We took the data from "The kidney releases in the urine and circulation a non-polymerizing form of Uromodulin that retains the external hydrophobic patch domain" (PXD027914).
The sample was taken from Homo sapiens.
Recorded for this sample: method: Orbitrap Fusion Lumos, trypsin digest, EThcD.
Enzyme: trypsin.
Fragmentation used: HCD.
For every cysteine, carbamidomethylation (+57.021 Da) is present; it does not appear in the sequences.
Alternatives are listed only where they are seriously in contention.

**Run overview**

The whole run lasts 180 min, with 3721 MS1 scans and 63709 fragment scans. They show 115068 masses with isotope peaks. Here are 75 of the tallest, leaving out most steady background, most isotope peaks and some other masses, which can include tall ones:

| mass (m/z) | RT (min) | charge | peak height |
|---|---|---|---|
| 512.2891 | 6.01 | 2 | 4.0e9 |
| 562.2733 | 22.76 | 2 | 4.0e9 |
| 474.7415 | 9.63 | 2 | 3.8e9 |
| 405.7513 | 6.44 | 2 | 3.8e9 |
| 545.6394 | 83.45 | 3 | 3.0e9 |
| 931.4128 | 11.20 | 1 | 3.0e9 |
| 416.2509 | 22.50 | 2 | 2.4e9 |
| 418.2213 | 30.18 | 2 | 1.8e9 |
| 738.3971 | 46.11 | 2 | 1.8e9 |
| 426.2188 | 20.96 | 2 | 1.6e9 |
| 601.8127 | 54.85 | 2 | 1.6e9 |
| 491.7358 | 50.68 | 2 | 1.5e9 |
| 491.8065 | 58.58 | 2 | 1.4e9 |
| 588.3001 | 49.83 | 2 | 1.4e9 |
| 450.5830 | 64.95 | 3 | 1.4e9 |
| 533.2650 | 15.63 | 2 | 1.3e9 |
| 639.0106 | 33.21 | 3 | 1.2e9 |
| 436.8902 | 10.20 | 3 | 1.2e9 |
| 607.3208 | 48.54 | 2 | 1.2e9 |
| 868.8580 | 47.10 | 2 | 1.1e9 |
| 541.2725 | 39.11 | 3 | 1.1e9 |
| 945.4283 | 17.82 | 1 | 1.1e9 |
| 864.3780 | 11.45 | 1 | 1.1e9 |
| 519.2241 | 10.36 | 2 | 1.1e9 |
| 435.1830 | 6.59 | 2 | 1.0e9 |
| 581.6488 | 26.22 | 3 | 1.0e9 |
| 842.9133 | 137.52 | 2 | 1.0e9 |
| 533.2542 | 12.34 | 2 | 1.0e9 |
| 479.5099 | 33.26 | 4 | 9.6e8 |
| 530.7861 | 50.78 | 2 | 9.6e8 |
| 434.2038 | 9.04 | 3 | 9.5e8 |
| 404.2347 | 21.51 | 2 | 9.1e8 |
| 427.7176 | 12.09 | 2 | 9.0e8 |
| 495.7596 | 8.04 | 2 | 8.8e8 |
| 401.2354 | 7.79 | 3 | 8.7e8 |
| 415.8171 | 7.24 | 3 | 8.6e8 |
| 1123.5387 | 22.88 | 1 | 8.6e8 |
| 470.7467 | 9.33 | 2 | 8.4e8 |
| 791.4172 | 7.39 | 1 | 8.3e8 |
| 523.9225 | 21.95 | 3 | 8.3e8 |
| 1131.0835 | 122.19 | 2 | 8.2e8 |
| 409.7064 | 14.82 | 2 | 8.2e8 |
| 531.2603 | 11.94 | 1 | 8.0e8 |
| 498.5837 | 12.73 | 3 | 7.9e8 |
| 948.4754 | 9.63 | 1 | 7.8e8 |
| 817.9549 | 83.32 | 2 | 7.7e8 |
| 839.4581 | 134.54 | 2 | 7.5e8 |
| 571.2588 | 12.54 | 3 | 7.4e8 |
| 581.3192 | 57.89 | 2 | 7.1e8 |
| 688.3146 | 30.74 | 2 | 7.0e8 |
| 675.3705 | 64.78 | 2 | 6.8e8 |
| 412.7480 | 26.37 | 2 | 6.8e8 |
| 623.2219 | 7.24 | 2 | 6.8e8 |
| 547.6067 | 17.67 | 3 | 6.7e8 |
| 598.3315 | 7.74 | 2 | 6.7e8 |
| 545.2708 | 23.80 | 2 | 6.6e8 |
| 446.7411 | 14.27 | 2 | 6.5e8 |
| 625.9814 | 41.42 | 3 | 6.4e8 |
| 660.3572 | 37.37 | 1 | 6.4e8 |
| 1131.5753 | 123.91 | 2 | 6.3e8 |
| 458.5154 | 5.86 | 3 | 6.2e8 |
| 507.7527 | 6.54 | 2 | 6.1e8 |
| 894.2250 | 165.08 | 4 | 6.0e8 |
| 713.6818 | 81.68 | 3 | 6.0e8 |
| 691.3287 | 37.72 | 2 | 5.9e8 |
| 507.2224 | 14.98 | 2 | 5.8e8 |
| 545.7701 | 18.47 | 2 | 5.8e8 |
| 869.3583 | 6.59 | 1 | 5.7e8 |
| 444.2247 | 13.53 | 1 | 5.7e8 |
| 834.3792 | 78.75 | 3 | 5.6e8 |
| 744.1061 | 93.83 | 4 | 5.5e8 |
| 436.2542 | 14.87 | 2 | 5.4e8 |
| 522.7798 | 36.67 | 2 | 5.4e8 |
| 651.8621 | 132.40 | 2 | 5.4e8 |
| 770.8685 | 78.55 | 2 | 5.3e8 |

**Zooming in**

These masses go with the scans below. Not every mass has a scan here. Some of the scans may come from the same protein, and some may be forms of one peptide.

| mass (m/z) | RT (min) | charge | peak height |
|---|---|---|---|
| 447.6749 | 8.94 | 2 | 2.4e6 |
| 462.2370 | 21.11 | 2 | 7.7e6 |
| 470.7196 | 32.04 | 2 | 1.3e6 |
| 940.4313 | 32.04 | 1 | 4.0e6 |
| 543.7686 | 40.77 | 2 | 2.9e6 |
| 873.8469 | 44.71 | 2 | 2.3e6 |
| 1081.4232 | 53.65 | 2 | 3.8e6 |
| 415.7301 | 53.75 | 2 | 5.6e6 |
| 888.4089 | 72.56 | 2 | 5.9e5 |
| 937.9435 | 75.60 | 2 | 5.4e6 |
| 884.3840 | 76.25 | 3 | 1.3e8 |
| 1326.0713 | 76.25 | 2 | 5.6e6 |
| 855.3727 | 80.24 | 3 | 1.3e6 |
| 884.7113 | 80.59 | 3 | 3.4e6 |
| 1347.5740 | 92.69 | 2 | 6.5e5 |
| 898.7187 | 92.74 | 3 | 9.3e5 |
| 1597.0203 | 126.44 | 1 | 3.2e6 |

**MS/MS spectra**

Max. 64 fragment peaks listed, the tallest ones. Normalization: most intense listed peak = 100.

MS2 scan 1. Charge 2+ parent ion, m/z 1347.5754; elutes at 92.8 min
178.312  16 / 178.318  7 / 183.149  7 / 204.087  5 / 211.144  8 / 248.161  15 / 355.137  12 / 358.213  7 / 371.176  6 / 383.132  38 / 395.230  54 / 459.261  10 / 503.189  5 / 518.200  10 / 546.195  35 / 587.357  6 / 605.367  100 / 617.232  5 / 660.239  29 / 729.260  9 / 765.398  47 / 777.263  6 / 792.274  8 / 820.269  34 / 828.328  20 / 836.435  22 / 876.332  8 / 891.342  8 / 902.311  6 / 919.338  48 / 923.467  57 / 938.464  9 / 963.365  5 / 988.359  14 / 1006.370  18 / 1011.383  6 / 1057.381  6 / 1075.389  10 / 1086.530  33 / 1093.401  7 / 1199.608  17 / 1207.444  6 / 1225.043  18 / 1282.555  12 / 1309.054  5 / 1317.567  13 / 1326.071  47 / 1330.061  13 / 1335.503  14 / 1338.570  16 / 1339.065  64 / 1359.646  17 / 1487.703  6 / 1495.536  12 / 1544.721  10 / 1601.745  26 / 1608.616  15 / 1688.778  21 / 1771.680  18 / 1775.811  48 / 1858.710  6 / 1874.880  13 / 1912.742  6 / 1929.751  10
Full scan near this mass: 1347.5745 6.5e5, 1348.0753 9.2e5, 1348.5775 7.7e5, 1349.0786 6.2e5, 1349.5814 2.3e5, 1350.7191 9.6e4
Peptide: [+43.0058]-SDHYNCVSSGGQCLYSACPIFTK - 90%
Source protein: Beta-defensin 1 (DEFB1, P60022)
What each peak is:
int(PI-CO) 183.149
int(PI) 211.144
y2 248.161
a3 355.137
int(PIF) 358.213
int(CPI) 371.176
b3 383.132
y3 395.230
int(PIFT) 459.261
a4 518.200
b4 546.195
y5-H2O 587.357
y5 605.367
b5 660.239
y6 765.398
a6 792.274
b6 820.269
y7 836.435
a7 891.342
b7-NH3 902.311
b7 919.338
y8 923.467
b8-H2O 988.359
b8 1006.370
b9-H2O 1075.389
y9 1086.530
b9 1093.401
y10 1199.608
b11 1207.444
y21 2+ 1225.043
y22 2+ 1282.555
b12 1335.503
precursor-H2O 2+ 1338.570
precursor-NH3 2+ 1339.065
y11 1359.646
y12 1487.703
b13 1495.536
y13 1544.721
y14 1601.745
b14 1608.616
y15 1688.778
b15 1771.680
y16 1775.811
b16 1858.710
y17 1874.880
b17 1929.751

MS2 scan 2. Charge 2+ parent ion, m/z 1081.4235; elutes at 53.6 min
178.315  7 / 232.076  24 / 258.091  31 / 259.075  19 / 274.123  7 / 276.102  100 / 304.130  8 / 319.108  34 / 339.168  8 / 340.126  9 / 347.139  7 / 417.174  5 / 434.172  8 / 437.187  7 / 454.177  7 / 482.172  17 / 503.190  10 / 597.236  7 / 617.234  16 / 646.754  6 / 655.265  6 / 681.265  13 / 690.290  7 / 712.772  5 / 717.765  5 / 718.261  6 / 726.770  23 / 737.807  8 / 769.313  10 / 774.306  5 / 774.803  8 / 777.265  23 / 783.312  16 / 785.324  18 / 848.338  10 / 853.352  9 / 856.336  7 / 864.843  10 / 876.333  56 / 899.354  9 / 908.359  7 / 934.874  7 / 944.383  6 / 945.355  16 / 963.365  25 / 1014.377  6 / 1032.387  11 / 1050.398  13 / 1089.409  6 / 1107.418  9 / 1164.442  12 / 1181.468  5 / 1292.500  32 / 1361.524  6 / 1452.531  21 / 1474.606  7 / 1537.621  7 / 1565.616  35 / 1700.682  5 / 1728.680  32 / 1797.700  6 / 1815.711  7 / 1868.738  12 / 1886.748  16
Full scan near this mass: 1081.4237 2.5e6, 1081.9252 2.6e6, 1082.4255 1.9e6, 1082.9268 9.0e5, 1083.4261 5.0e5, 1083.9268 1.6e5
Peptide: SDHYNCVSSGGQCLYSACP - 99%
Source protein: Beta-defensin 1 (DEFB1, P60022)
What each peak is:
int(AC) 232.076
y2-H2O 258.091
int(CL) 274.123
y2 276.102
int(SAC) 319.108
b3 340.126
y3 347.139
y4 434.172
int(CLY) 437.187
int(YSAC) 482.172
b4 503.190
y5 597.236
b5 617.234
b12 2+ 646.754
b13-H2O 2+ 717.765
b13-NH3 2+ 718.261
b13 2+ 726.770
b14-H2O 2+ 774.306
b14-NH3 2+ 774.803
b6 777.265
b14 2+ 783.312
a7 848.338
b15-NH3 2+ 856.336
b15 2+ 864.843
b7 876.333
b16-H2O 2+ 899.354
b16 2+ 908.359
b17-H2O 2+ 934.874
b8-H2O 945.355
b8 963.365
b9-H2O 1032.387
b9 1050.398
b10-H2O 1089.409
b10 1107.418
b11 1164.442
y11-H2O 1181.468
b12 1292.500
b13 1452.531
a14 1537.621
b14 1565.616
a15 1700.682
b15 1728.680
b16-H2O 1797.700
b16 1815.711
b17-H2O 1868.738
b17 1886.748

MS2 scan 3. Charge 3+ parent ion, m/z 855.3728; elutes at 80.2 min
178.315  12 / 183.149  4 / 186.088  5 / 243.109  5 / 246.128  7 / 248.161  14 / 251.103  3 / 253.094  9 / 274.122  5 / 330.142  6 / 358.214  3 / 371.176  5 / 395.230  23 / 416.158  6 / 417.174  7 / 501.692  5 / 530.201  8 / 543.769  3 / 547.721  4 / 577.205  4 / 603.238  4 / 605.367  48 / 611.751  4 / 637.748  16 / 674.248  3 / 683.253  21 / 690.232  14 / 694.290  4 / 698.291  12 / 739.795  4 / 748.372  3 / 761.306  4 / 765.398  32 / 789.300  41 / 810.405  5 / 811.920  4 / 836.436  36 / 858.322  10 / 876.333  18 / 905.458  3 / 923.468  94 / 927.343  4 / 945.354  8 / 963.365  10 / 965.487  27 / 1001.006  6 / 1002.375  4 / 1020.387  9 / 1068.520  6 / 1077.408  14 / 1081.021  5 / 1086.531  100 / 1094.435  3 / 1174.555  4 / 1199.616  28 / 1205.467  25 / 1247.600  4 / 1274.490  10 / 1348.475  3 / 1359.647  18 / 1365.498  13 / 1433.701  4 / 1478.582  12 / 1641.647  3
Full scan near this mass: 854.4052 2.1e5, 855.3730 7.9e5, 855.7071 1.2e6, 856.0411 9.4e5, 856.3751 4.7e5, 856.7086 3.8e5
Compared with scan 1, the neutral mass is about 130.04 Da lighter. The peaks in common include that scan's y3, y5, y6, y7, y8, y9, y10 and y11. Moved by the same mass: scan 1's b3 to 253.094 (b2 here), b4 to 416.158 (b3 here), b5 to 530.201 (b4 here), b6 to 690.232 (b5 here), b7 to 789.300 (b6 here).
Peptide: DHYNCVSSGGQCLYSACPIFTK - 99%
Source protein: Beta-defensin 1 (DEFB1, P60022)
What each peak is:
int(GQ) 186.088
int(GGQ) 243.109
int(CL-CO) 246.128
y2 248.161
int(YS) 251.103
b2 253.094
int(CL) 274.122
int(SGGQ) 330.142
int(PIF) 358.214
int(CPI) 371.176
y3 395.230
b3 416.158
b9-H2O 2+ 501.692
b4 530.201
y9 2+ 543.769
b11 2+ 603.238
y5 605.367
b12-H2O 2+ 674.248
b12 2+ 683.253
b5 690.232
b13 2+ 739.795
y6-NH3 748.372
a6 761.306
y6 765.398
b6 789.300
y7 836.436
b7-H2O 858.322
b7 876.333
y8-H2O 905.458
y8 923.468
b8-H2O 945.354
b8 963.365
b9-H2O 1002.375
b9 1020.387
y9-H2O 1068.520
b10 1077.408
y9 1086.531
y10 1199.616
b11 1205.467
b12-NH3 1348.475
y11 1359.647
b12 1365.498
b13 1478.582
b14 1641.647

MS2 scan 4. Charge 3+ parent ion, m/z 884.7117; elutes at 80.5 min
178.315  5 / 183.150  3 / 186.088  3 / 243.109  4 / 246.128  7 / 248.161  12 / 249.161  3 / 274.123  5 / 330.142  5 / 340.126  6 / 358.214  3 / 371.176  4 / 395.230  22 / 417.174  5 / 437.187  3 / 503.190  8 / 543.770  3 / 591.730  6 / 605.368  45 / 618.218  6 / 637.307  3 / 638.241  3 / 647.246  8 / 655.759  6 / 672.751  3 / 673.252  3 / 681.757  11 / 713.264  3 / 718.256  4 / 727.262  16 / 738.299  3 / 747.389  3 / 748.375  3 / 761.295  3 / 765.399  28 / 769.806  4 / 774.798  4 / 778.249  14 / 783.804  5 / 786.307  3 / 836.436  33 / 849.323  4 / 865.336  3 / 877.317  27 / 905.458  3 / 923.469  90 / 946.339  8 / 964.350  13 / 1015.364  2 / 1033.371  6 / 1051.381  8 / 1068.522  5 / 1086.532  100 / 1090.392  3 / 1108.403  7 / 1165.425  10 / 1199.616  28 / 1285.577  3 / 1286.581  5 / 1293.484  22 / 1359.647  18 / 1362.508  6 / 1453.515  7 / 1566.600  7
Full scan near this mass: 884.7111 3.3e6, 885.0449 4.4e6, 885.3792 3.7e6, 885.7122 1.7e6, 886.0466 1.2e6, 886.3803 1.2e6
Against scan 1, this peptide measures about 42.02 Da lighter. Shared peaks include that scan's y3, y5, y6, y7, y8, y9, y10 and y11. Shifted by that mass: that scan's b5 to 618.218, b6 to 778.249, b7 to 877.317, b8 to 964.350, b9 to 1051.381.
Peptide: SDHYN[+0.9840]CVSSGGQCLYSACPIFTK - 99%
Source protein: Beta-defensin 1 (DEFB1, P60022)
What each peak is:
int(GQ) 186.088
int(GGQ) 243.109
int(CL-CO) 246.128
y2 248.161
int(CL) 274.123
int(SGGQ) 330.142
b3 340.126
int(PIF) 358.214
int(CPI) 371.176
y3 395.230
int(CLY) 437.187
b4 503.190
y9 2+ 543.770
y5 605.368
b5 618.218
b12-H2O 2+ 638.241
b12 2+ 647.246
b13-H2O 2+ 718.256
b13 2+ 727.262
y6-H2O 747.389
y6-NH3 748.375
y6 765.399
b14-H2O 2+ 774.798
b6 778.249
b14 2+ 783.804
y7 836.436
a7 849.323
b15 2+ 865.336
b7 877.317
y8-H2O 905.458
y8 923.469
b8-H2O 946.339
b8 964.350
b9-H2O 1033.371
b9 1051.381
y9-H2O 1068.522
y9 1086.532
b10-H2O 1090.392
b10 1108.403
b11 1165.425
y10 1199.616
b12 1293.484
y11 1359.647
b13 1453.515
b14 1566.600

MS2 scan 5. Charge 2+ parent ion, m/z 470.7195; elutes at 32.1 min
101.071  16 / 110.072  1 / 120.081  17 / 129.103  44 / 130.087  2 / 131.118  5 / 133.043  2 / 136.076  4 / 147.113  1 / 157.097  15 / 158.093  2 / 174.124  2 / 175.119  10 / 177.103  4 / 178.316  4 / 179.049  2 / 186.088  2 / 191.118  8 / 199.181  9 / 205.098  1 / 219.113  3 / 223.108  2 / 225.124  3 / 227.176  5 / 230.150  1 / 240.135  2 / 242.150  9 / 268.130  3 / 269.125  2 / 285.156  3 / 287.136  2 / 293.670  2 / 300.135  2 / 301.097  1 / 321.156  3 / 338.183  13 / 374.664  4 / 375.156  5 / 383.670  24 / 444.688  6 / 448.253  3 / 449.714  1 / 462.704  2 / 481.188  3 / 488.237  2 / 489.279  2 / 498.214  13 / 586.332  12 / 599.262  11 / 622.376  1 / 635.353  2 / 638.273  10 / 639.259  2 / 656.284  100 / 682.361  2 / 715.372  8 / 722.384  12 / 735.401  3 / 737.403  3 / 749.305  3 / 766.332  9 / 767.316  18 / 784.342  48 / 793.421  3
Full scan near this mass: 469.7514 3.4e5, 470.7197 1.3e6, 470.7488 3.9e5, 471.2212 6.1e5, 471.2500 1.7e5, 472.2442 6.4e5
Peptide: [+43.0058]-IQGTCYR - 90%
Source protein: Beta-defensin 1 (DEFB1, P60022)
What each peak is:
Imm-Q 101.071
a1 129.103
Imm-C(cam) 133.043
Imm-Y 136.076
b1 157.097
y1-NH3 158.093
y1 175.119
int(QG) 186.088
b2-NH3 268.130
int(QGT-H2O) 269.125
b2 285.156
int(QGT) 287.136
y4 2+ 300.135
y2-NH3 321.156
y2 338.183
y6-H2O 2+ 383.670
y3-NH3 481.188
y3 498.214
y4 599.262
y5-H2O 638.273
y5-NH3 639.259
y5 656.284
y6-NH3 767.316
y6 784.342

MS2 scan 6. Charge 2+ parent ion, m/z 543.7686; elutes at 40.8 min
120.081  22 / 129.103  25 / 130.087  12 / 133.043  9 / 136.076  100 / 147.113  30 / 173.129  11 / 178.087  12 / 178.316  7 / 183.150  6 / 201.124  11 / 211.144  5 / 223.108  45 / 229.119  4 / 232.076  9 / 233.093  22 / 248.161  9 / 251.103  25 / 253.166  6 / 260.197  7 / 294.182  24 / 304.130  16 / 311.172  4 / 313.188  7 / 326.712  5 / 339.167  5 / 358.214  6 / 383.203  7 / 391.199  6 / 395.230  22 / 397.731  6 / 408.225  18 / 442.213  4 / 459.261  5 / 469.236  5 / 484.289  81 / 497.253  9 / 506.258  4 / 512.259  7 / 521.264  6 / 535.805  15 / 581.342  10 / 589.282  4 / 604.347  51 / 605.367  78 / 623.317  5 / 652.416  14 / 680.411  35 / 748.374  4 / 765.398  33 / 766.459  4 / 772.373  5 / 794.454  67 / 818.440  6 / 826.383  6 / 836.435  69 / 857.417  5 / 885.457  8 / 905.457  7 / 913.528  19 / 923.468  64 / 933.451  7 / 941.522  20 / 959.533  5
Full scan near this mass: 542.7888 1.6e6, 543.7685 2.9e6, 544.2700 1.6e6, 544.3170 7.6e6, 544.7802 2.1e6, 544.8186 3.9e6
Compared with scan 3, this peptide measures about 1477.57 Da lighter. Recurring here: that scan's y2, y3, y5, y6, y7 and y8.
Peptide: YSACPIFTK - 99%
Source protein: Beta-defensin 1 (DEFB1, P60022)
What each peak is:
Imm-F 120.081
y1-H2O 129.103
y1-NH3 130.087
Imm-C(cam) 133.043
Imm-Y 136.076
y1 147.113
int(PI-CO) 183.150
int(PI) 211.144
a2 223.108
int(AC) 232.076
b2-H2O 233.093
y2 248.161
b2 251.103
y5-H2O 2+ 294.182
b3-H2O 304.130
int(PIF) 358.214
y6 2+ 383.203
y3 395.230
int(ACPI) 442.213
int(PIFT) 459.261
y5 605.367
y6-NH3 748.374
y6 765.398
y7 836.435
y8-H2O 905.457
y8 923.468

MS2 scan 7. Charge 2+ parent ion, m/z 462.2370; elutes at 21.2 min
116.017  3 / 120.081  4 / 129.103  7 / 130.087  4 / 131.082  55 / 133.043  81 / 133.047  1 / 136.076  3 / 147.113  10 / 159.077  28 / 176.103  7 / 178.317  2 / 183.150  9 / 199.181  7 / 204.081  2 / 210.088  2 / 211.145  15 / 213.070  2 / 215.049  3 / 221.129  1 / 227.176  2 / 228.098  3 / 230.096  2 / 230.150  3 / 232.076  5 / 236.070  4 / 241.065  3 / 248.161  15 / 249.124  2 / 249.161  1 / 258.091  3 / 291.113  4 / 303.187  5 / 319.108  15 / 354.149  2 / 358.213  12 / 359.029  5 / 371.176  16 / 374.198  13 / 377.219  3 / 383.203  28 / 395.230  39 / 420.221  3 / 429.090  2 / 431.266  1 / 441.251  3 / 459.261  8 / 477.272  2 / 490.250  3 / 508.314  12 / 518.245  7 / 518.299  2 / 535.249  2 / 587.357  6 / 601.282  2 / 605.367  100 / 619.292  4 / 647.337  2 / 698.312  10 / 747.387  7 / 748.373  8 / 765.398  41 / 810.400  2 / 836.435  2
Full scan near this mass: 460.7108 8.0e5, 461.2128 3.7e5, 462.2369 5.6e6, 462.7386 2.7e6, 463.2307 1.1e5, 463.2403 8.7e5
Relative to scan 6, this peptide measures about 163.06 Da lighter. Recurring here: that scan's y1, y2, y3, y5, y6, y6 2+ and y7.
Peptide: SACPIFTK - 99%
Source protein: Beta-defensin 1 (DEFB1, P60022)
What each peak is:
Imm-F 120.081
y1-H2O 129.103
y1-NH3 130.087
a2 131.082
Imm-C(cam) 133.043
y1 147.113
b2 159.077
int(PI-CO) 183.150
int(AC-CO) 204.081
int(PI) 211.145
int(FT-CO) 221.129
int(CP-CO) 230.096
y2-H2O 230.150
int(AC) 232.076
y2 248.161
int(FT) 249.124
int(CP) 258.091
a3 291.113
y5 2+ 303.187
b3 319.108
int(PIF) 358.213
int(CPI) 371.176
y6-H2O 2+ 374.198
y3-H2O 377.219
y6 2+ 383.203
y3 395.230
int(PIFT) 459.261
y4 508.314
int(CPIF) 518.245
y5-H2O 587.357
y5 605.367
y6-H2O 747.387
y6-NH3 748.373
y6 765.398
y7 836.435

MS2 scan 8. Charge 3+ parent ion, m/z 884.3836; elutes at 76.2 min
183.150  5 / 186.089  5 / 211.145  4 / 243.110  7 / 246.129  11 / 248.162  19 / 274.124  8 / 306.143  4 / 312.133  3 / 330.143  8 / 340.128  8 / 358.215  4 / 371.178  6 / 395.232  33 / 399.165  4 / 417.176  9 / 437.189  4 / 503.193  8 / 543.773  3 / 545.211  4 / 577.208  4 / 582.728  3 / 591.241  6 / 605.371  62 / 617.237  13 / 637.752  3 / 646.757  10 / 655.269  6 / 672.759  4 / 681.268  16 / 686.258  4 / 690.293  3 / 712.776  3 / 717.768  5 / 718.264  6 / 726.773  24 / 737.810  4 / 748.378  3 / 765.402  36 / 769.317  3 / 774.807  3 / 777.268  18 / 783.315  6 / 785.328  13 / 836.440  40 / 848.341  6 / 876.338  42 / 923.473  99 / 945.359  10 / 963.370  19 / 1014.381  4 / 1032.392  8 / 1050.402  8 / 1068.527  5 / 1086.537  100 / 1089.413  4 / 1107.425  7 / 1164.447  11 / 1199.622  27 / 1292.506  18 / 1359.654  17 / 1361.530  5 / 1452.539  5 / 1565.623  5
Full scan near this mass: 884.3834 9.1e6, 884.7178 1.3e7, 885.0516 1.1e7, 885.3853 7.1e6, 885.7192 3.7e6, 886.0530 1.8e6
Relative to scan 4, the neutral mass is about 0.98 Da lighter. The peaks in common include scan 4's y5, y6, y7, y8, y9, y9 2+, y10 and y11. Moved by the same mass: that scan's b5 to 617.237, b6 to 777.268, b7 to 876.338, b8 to 963.370, b9 to 1050.402.
Peptide: SDHYNCVSSGGQCLYSACPIFTK - 99%
Source protein: Beta-defensin 1 (DEFB1, P60022)
What each peak is:
int(PI-CO) 183.150
int(GQ) 186.089
int(PI) 211.145
int(GGQ) 243.110
int(CL-CO) 246.129
y2 248.162
int(CL) 274.124
a3 312.133
int(SGGQ) 330.143
b3 340.128
int(PIF) 358.215
int(CPI) 371.178
y3 395.232
int(CLY) 437.189
b4 503.193
y9 2+ 543.773
b10-H2O 2+ 545.211
b11 2+ 582.728
y5 605.371
b5 617.237
b12-H2O 2+ 637.752
b12 2+ 646.757
b13-H2O 2+ 717.768
b13-NH3 2+ 718.264
b13 2+ 726.773
y6-NH3 748.378
y6 765.402
b14-NH3 2+ 774.807
b6 777.268
b14 2+ 783.315
y7 836.440
a7 848.341
b7 876.338
y8 923.473
b8-H2O 945.359
b8 963.370
b9-H2O 1032.392
b9 1050.402
y9-H2O 1068.527
y9 1086.537
b10-H2O 1089.413
b10 1107.425
b11 1164.447
y10 1199.622
b12 1292.506
y11 1359.654
b13 1452.539
b14 1565.623

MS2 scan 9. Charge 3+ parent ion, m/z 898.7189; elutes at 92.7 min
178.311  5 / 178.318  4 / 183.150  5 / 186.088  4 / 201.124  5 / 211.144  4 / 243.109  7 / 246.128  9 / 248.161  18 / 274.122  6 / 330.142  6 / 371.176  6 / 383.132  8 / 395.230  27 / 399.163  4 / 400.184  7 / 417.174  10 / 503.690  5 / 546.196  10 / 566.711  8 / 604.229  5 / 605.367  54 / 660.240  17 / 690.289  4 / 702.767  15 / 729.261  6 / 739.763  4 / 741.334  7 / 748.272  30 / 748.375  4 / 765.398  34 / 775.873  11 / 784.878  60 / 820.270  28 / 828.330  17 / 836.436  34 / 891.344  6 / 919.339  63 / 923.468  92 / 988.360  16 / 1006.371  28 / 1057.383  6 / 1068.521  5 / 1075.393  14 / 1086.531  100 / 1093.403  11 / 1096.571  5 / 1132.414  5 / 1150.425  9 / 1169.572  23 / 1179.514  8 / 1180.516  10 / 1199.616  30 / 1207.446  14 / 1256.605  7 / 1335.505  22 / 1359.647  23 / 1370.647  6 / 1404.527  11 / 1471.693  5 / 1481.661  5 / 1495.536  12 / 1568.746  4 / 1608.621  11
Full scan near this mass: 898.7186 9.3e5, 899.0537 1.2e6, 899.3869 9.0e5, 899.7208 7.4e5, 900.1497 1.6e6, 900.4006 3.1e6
Same neutral mass as scan 1, at another charge and at about the same time. The peaks in common include scan 1's y3, y5, y6, y7, y8, y9, y10 and y11.
Peptide: [+43.0058]-SDHYNCVSSGGQCLYSACPIFTK - 65%
Source protein: Beta-defensin 1 (DEFB1, P60022), if the peptide is right
What each peak is:
int(PI-CO) 183.150
int(GQ) 186.088
int(PI) 211.144
int(GGQ) 243.109
int(CL-CO) 246.128
y2 248.161
int(CL) 274.122
int(SGGQ) 330.142
int(CPI) 371.176
b3 383.132
y3 395.230
b8 2+ 503.690
b4 546.196
b10-H2O 2+ 566.711
b11 2+ 604.229
y5 605.367
b5 660.240
b13-NH3 2+ 739.763
b13 2+ 748.272
y6-NH3 748.375
y6 765.398
b6 820.270
y7 836.436
a7 891.344
b7 919.339
y8 923.468
b8-H2O 988.360
b8 1006.371
y9-H2O 1068.521
b9-H2O 1075.393
y9 1086.531
b9 1093.403
b10-H2O 1132.414
b10 1150.425
y10 1199.616
b11 1207.446
b12 1335.505
y11 1359.647
b13 1495.536
b14 1608.621

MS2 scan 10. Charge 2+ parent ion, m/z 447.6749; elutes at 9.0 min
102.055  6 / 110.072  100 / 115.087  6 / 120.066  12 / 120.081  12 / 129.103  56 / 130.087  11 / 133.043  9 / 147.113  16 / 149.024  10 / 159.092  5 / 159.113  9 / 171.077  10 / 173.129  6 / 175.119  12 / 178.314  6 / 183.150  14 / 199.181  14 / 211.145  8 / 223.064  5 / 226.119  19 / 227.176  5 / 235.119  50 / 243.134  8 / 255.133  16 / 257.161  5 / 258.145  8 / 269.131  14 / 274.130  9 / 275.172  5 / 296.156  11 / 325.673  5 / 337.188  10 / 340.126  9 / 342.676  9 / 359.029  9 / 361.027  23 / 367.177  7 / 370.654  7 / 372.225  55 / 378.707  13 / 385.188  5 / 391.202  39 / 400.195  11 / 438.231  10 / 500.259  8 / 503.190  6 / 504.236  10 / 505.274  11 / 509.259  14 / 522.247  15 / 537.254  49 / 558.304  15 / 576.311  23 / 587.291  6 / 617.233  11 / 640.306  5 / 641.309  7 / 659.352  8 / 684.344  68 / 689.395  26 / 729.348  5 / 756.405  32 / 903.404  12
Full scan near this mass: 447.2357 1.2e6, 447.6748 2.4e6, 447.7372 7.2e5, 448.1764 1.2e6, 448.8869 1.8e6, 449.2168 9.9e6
Peptide: unassigned

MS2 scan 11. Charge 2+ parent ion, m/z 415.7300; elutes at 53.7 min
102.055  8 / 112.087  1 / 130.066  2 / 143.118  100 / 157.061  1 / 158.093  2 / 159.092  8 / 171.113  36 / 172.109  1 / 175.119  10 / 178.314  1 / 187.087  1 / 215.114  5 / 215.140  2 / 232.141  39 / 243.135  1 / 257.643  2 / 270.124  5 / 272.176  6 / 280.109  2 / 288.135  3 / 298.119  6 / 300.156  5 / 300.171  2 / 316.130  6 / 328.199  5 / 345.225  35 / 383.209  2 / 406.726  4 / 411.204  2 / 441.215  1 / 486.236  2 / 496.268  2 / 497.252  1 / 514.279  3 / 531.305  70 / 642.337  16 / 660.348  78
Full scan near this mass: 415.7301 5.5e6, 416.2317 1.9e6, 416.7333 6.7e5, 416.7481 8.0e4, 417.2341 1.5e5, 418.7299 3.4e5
Peptide: GLEWLGR - 40% / GLEWIGR - 40%
Source protein: Immunoglobulin heavy variable 6-1 (IGHV6-1, A0A0B4J1U7) (or a close relative), if the peptide is right
What each peak is (top candidate):
Imm-E 102.055
Imm-R-NH3 112.087
a2 143.118
y1-NH3 158.093
Imm-W 159.092
b2 171.113
y1 175.119
y2-NH3 215.114
int(LE-CO) 215.140
y2 232.141
int(LE) 243.135
y4-NH3 2+ 257.643
int(WL-CO) 272.176
int(EW-CO) 288.135
int(EW-H2O) 298.119
b3 300.156
int(WL) 300.171
int(EW) 316.130
y3-NH3 328.199
y3 345.225
precursor-H2O 2+ 406.726
b4 486.236
y4-NH3 514.279
y4 531.305
y5-H2O 642.337
y5 660.348

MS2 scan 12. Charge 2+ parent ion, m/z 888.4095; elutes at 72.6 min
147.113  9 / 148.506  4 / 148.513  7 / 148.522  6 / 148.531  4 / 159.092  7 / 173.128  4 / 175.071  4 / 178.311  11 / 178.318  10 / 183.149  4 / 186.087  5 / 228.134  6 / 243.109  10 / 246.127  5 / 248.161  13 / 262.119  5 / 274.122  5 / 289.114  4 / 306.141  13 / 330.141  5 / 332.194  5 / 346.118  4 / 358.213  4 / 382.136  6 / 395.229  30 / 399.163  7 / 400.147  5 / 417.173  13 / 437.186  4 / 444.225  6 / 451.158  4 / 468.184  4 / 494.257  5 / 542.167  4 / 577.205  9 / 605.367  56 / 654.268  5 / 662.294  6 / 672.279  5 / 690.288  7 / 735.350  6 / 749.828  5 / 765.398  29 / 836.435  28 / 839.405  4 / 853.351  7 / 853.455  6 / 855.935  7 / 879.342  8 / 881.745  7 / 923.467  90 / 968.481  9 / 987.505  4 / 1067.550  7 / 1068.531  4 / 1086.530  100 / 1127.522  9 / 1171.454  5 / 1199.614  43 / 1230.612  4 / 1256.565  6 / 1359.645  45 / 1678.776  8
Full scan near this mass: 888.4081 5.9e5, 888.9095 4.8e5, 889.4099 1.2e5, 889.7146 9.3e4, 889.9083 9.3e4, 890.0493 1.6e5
Against scan 6, this peptide measures about 689.28 Da heavier. The peaks in common include scan 6's y1, y2, y3, y5, y6, y7 and y8.
Peptide: SSGGQCLYSACPIFTK - 99%
Source protein: Beta-defensin 1 (DEFB1, P60022)
What each peak is:
y1 147.113
b2 175.071
int(GQ) 186.087
int(GGQ) 243.109
int(CL-CO) 246.127
y2 248.161
int(CL) 274.122
b4 289.114
int(SGGQ) 330.141
int(GQC) 346.118
int(PIF) 358.213
y3 395.229
b5-H2O 399.163
b5-NH3 400.147
b5 417.173
int(CLY) 437.186
b6 577.205
y5 605.367
a7 662.294
b7-H2O 672.279
b7 690.288
y12-H2O 2+ 735.350
y6 765.398
y7 836.435
b8 853.351
y8 923.467
y9 1086.530
b11 1171.454
y10 1199.614
y11 1359.645

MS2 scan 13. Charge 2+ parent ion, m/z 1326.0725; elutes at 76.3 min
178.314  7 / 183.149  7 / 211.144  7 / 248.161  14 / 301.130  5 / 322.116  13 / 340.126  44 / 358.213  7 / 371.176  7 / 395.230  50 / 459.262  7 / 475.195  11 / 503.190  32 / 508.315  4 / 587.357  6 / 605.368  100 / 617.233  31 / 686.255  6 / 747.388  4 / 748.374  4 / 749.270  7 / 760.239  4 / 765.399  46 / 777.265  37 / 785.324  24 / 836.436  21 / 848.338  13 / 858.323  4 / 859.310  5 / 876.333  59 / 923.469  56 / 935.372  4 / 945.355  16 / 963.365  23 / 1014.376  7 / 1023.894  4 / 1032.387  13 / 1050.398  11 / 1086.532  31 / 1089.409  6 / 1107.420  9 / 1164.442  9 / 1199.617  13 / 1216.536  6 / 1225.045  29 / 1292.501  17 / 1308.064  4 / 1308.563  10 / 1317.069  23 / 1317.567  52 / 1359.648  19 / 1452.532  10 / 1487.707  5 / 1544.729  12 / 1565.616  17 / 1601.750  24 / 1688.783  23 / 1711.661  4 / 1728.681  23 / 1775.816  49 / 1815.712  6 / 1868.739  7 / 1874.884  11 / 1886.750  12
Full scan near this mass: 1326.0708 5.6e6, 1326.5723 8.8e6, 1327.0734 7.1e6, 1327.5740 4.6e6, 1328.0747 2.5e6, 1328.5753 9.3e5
The same neutral mass as scan 8, at another charge and at about the same time. The peaks in common include scan 8's y3, y5, y6, y7, y8, y9, y10 and y11.
Peptide: SDHYNCVSSGGQCLYSACPIFTK - 99%
Source protein: Beta-defensin 1 (DEFB1, P60022)
What each peak is:
int(PI-CO) 183.149
int(PI) 211.144
y2 248.161
int(HY) 301.130
b3-H2O 322.116
b3 340.126
int(PIF) 358.213
int(CPI) 371.176
y3 395.230
int(PIFT) 459.262
a4 475.195
b4 503.190
y4 508.315
y5-H2O 587.357
y5 605.368
b5 617.233
y6-H2O 747.388
y6-NH3 748.374
a6 749.270
b6-NH3 760.239
y6 765.399
b6 777.265
y7 836.436
a7 848.338
b7-H2O 858.323
b7-NH3 859.310
b7 876.333
y8 923.469
b17-NH3 2+ 935.372
b8-H2O 945.355
b8 963.365
b18 2+ 1023.894
b9-H2O 1032.387
b9 1050.398
y9 1086.532
b10-H2O 1089.409
b10 1107.420
b11 1164.442
y10 1199.617
y21-NH3 2+ 1216.536
y21 2+ 1225.045
b12 1292.501
precursor-H2O 2+ 1317.069
precursor-NH3 2+ 1317.567
y11 1359.648
b13 1452.532
y12 1487.707
y13 1544.729
b14 1565.616
y14 1601.750
y15 1688.783
b15-NH3 1711.661
b15 1728.681
y16 1775.816
b16 1815.712
b17-H2O 1868.739
y17 1874.884
b17 1886.750

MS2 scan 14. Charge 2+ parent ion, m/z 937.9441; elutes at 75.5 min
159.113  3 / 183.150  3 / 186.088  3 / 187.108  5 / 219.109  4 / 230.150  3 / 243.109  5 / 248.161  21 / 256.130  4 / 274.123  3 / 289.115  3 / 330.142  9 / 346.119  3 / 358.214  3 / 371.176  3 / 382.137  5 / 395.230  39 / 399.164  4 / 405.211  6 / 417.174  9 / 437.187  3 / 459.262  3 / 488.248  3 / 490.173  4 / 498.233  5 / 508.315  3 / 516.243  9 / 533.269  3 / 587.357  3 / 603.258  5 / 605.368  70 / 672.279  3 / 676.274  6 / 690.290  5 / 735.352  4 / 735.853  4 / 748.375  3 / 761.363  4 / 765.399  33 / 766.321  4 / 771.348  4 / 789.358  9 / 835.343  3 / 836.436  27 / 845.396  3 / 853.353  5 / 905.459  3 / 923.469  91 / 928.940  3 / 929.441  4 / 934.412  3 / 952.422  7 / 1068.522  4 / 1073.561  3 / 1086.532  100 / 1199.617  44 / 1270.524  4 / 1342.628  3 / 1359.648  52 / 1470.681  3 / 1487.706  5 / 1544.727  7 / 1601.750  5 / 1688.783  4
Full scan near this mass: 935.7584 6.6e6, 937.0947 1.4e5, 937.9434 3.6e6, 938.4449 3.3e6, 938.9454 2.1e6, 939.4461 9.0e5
Relative to scan 12, the neutral mass is about 99.07 Da heavier. The peaks in common include that scan's y3, y5, y6, y7, y8, y9, y10 and y11. Moved by the same mass: scan 12's b5 to 516.243 (b6 here), b6 to 676.274 (b7 here), b7 to 789.358 (b8 here), b8 to 952.422 (b9 here), b11 to 1270.524 (b12 here).
Peptide: VSSGGQCLYSACPIFTK - 99%
Source protein: Beta-defensin 1 (DEFB1, P60022)
What each peak is:
a2 159.113
int(GQ) 186.088
b2 187.108
y2-H2O 230.150
int(GGQ) 243.109
y2 248.161
b3-H2O 256.130
int(CL) 274.123
int(SSGG) 289.115
int(SGGQ) 330.142
int(GQC) 346.119
int(PIF) 358.214
int(CPI) 371.176
y3 395.230
int(CLY) 437.187
int(PIFT) 459.262
a6 488.248
b6-H2O 498.233
y4 508.315
b6 516.243
y5-H2O 587.357
y5 605.368
b7 676.274
y12-H2O 2+ 735.352
y12-H2O 2+ isotope 735.853
y6-NH3 748.375
a8 761.363
y6 765.399
b8-H2O 771.348
b8 789.358
y7 836.436
y8-H2O 905.459
y8 923.469
precursor-H2O 2+ 928.940
precursor-NH3 2+ 929.441
b9-H2O 934.412
b9 952.422
y9-H2O 1068.522
y9 1086.532
y10 1199.617
b12 1270.524
y11-NH3 1342.628
y11 1359.648
y12-NH3 1470.681
y12 1487.706
y13 1544.727
y14 1601.750
y15 1688.783

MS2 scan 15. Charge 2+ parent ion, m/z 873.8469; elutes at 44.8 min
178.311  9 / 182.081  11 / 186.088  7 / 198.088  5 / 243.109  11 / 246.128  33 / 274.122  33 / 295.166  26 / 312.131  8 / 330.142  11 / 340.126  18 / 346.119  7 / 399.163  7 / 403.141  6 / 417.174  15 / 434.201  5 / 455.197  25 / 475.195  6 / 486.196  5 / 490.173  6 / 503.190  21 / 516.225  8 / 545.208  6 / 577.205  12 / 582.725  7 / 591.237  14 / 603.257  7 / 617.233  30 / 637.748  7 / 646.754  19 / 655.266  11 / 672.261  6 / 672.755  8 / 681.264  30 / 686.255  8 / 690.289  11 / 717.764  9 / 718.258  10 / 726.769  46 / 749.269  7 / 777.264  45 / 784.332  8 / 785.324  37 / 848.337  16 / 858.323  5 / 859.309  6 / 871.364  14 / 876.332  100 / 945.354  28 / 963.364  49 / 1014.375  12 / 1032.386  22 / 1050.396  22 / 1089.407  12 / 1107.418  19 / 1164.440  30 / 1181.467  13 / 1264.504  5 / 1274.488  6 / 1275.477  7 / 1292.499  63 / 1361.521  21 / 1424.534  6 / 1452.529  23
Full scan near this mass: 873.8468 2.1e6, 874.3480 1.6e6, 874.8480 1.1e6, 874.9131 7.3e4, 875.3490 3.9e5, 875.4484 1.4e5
Compared with scan 2, this peptide measures about 415.15 Da lighter. The peaks in common include that scan's b8, b9, b10, b11, b12, b12 2+, b13 and b13 2+. Moved by the same mass: that scan's y5 to 182.081 (y1 here).
Peptide: SDHYNCVSSGGQCLY - 99%
Source protein: Beta-defensin 1 (DEFB1, P60022)
What each peak is:
y1 182.081
int(GQ) 186.088
int(GGQ) 243.109
int(CL-CO) 246.128
int(CL) 274.122
y2 295.166
a3 312.131
int(SGGQ) 330.142
b3 340.126
int(GQC) 346.119
int(GGQC) 403.141
y3 455.197
a4 475.195
b4 503.190
b10-H2O 2+ 545.208
b11 2+ 582.725
b5 617.233
b12-H2O 2+ 637.748
b12 2+ 646.754
b13-H2O 2+ 717.764
b13-NH3 2+ 718.258
b13 2+ 726.769
a6 749.269
b6 777.264
y7 784.332
a7 848.337
b7-H2O 858.323
b7-NH3 859.309
y8 871.364
b7 876.332
b8-H2O 945.354
b8 963.364
b9-H2O 1032.386
b9 1050.396
b10-H2O 1089.407
b10 1107.418
b11 1164.440
a12 1264.504
b12-H2O 1274.488
b12-NH3 1275.477
b12 1292.499
a13 1424.534
b13 1452.529

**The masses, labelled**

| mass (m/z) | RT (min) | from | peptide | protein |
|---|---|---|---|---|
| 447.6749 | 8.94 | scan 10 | unknown | - |
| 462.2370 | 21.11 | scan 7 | SACPIFTK | DEFB1 |
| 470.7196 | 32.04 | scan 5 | [+43.0058]-IQGTCYR | DEFB1 |
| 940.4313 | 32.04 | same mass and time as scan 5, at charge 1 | [+43.0058]-IQGTCYR | DEFB1 |
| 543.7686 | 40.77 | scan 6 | YSACPIFTK | DEFB1 |
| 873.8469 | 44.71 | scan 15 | SDHYNCVSSGGQCLY | DEFB1 |
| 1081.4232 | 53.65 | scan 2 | SDHYNCVSSGGQCLYSACP | DEFB1 |
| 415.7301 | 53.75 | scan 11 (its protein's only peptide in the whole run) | GLEWLGR (only a guess) | IGHV6-1 (or a close relative), if the peptide is right (rests on one peptide) |
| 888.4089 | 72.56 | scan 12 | SSGGQCLYSACPIFTK | DEFB1 |
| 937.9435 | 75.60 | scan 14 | VSSGGQCLYSACPIFTK | DEFB1 |
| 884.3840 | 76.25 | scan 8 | SDHYNCVSSGGQCLYSACPIFTK | DEFB1 |
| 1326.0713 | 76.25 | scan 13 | SDHYNCVSSGGQCLYSACPIFTK | DEFB1 |
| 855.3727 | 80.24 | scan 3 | DHYNCVSSGGQCLYSACPIFTK | DEFB1 |
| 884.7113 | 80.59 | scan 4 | SDHYN[+0.9840]CVSSGGQCLYSACPIFTK | DEFB1 |
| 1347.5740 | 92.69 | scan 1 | [+43.0058]-SDHYNCVSSGGQCLYSACPIFTK | DEFB1 |
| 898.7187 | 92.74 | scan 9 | [+43.0058]-SDHYNCVSSGGQCLYSACPIFTK (uncertain) | DEFB1, if the peptide is right |
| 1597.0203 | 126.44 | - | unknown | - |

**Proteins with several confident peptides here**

- Scans 1, 2, 3, 4, 5, 6, 7, 8, 12, 13, 14 and 15: 9 peptides of Beta-defensin 1 (DEFB1, P60022). These scans cover residues 32-61 of its 68 residues. Scan 9 may belong here too.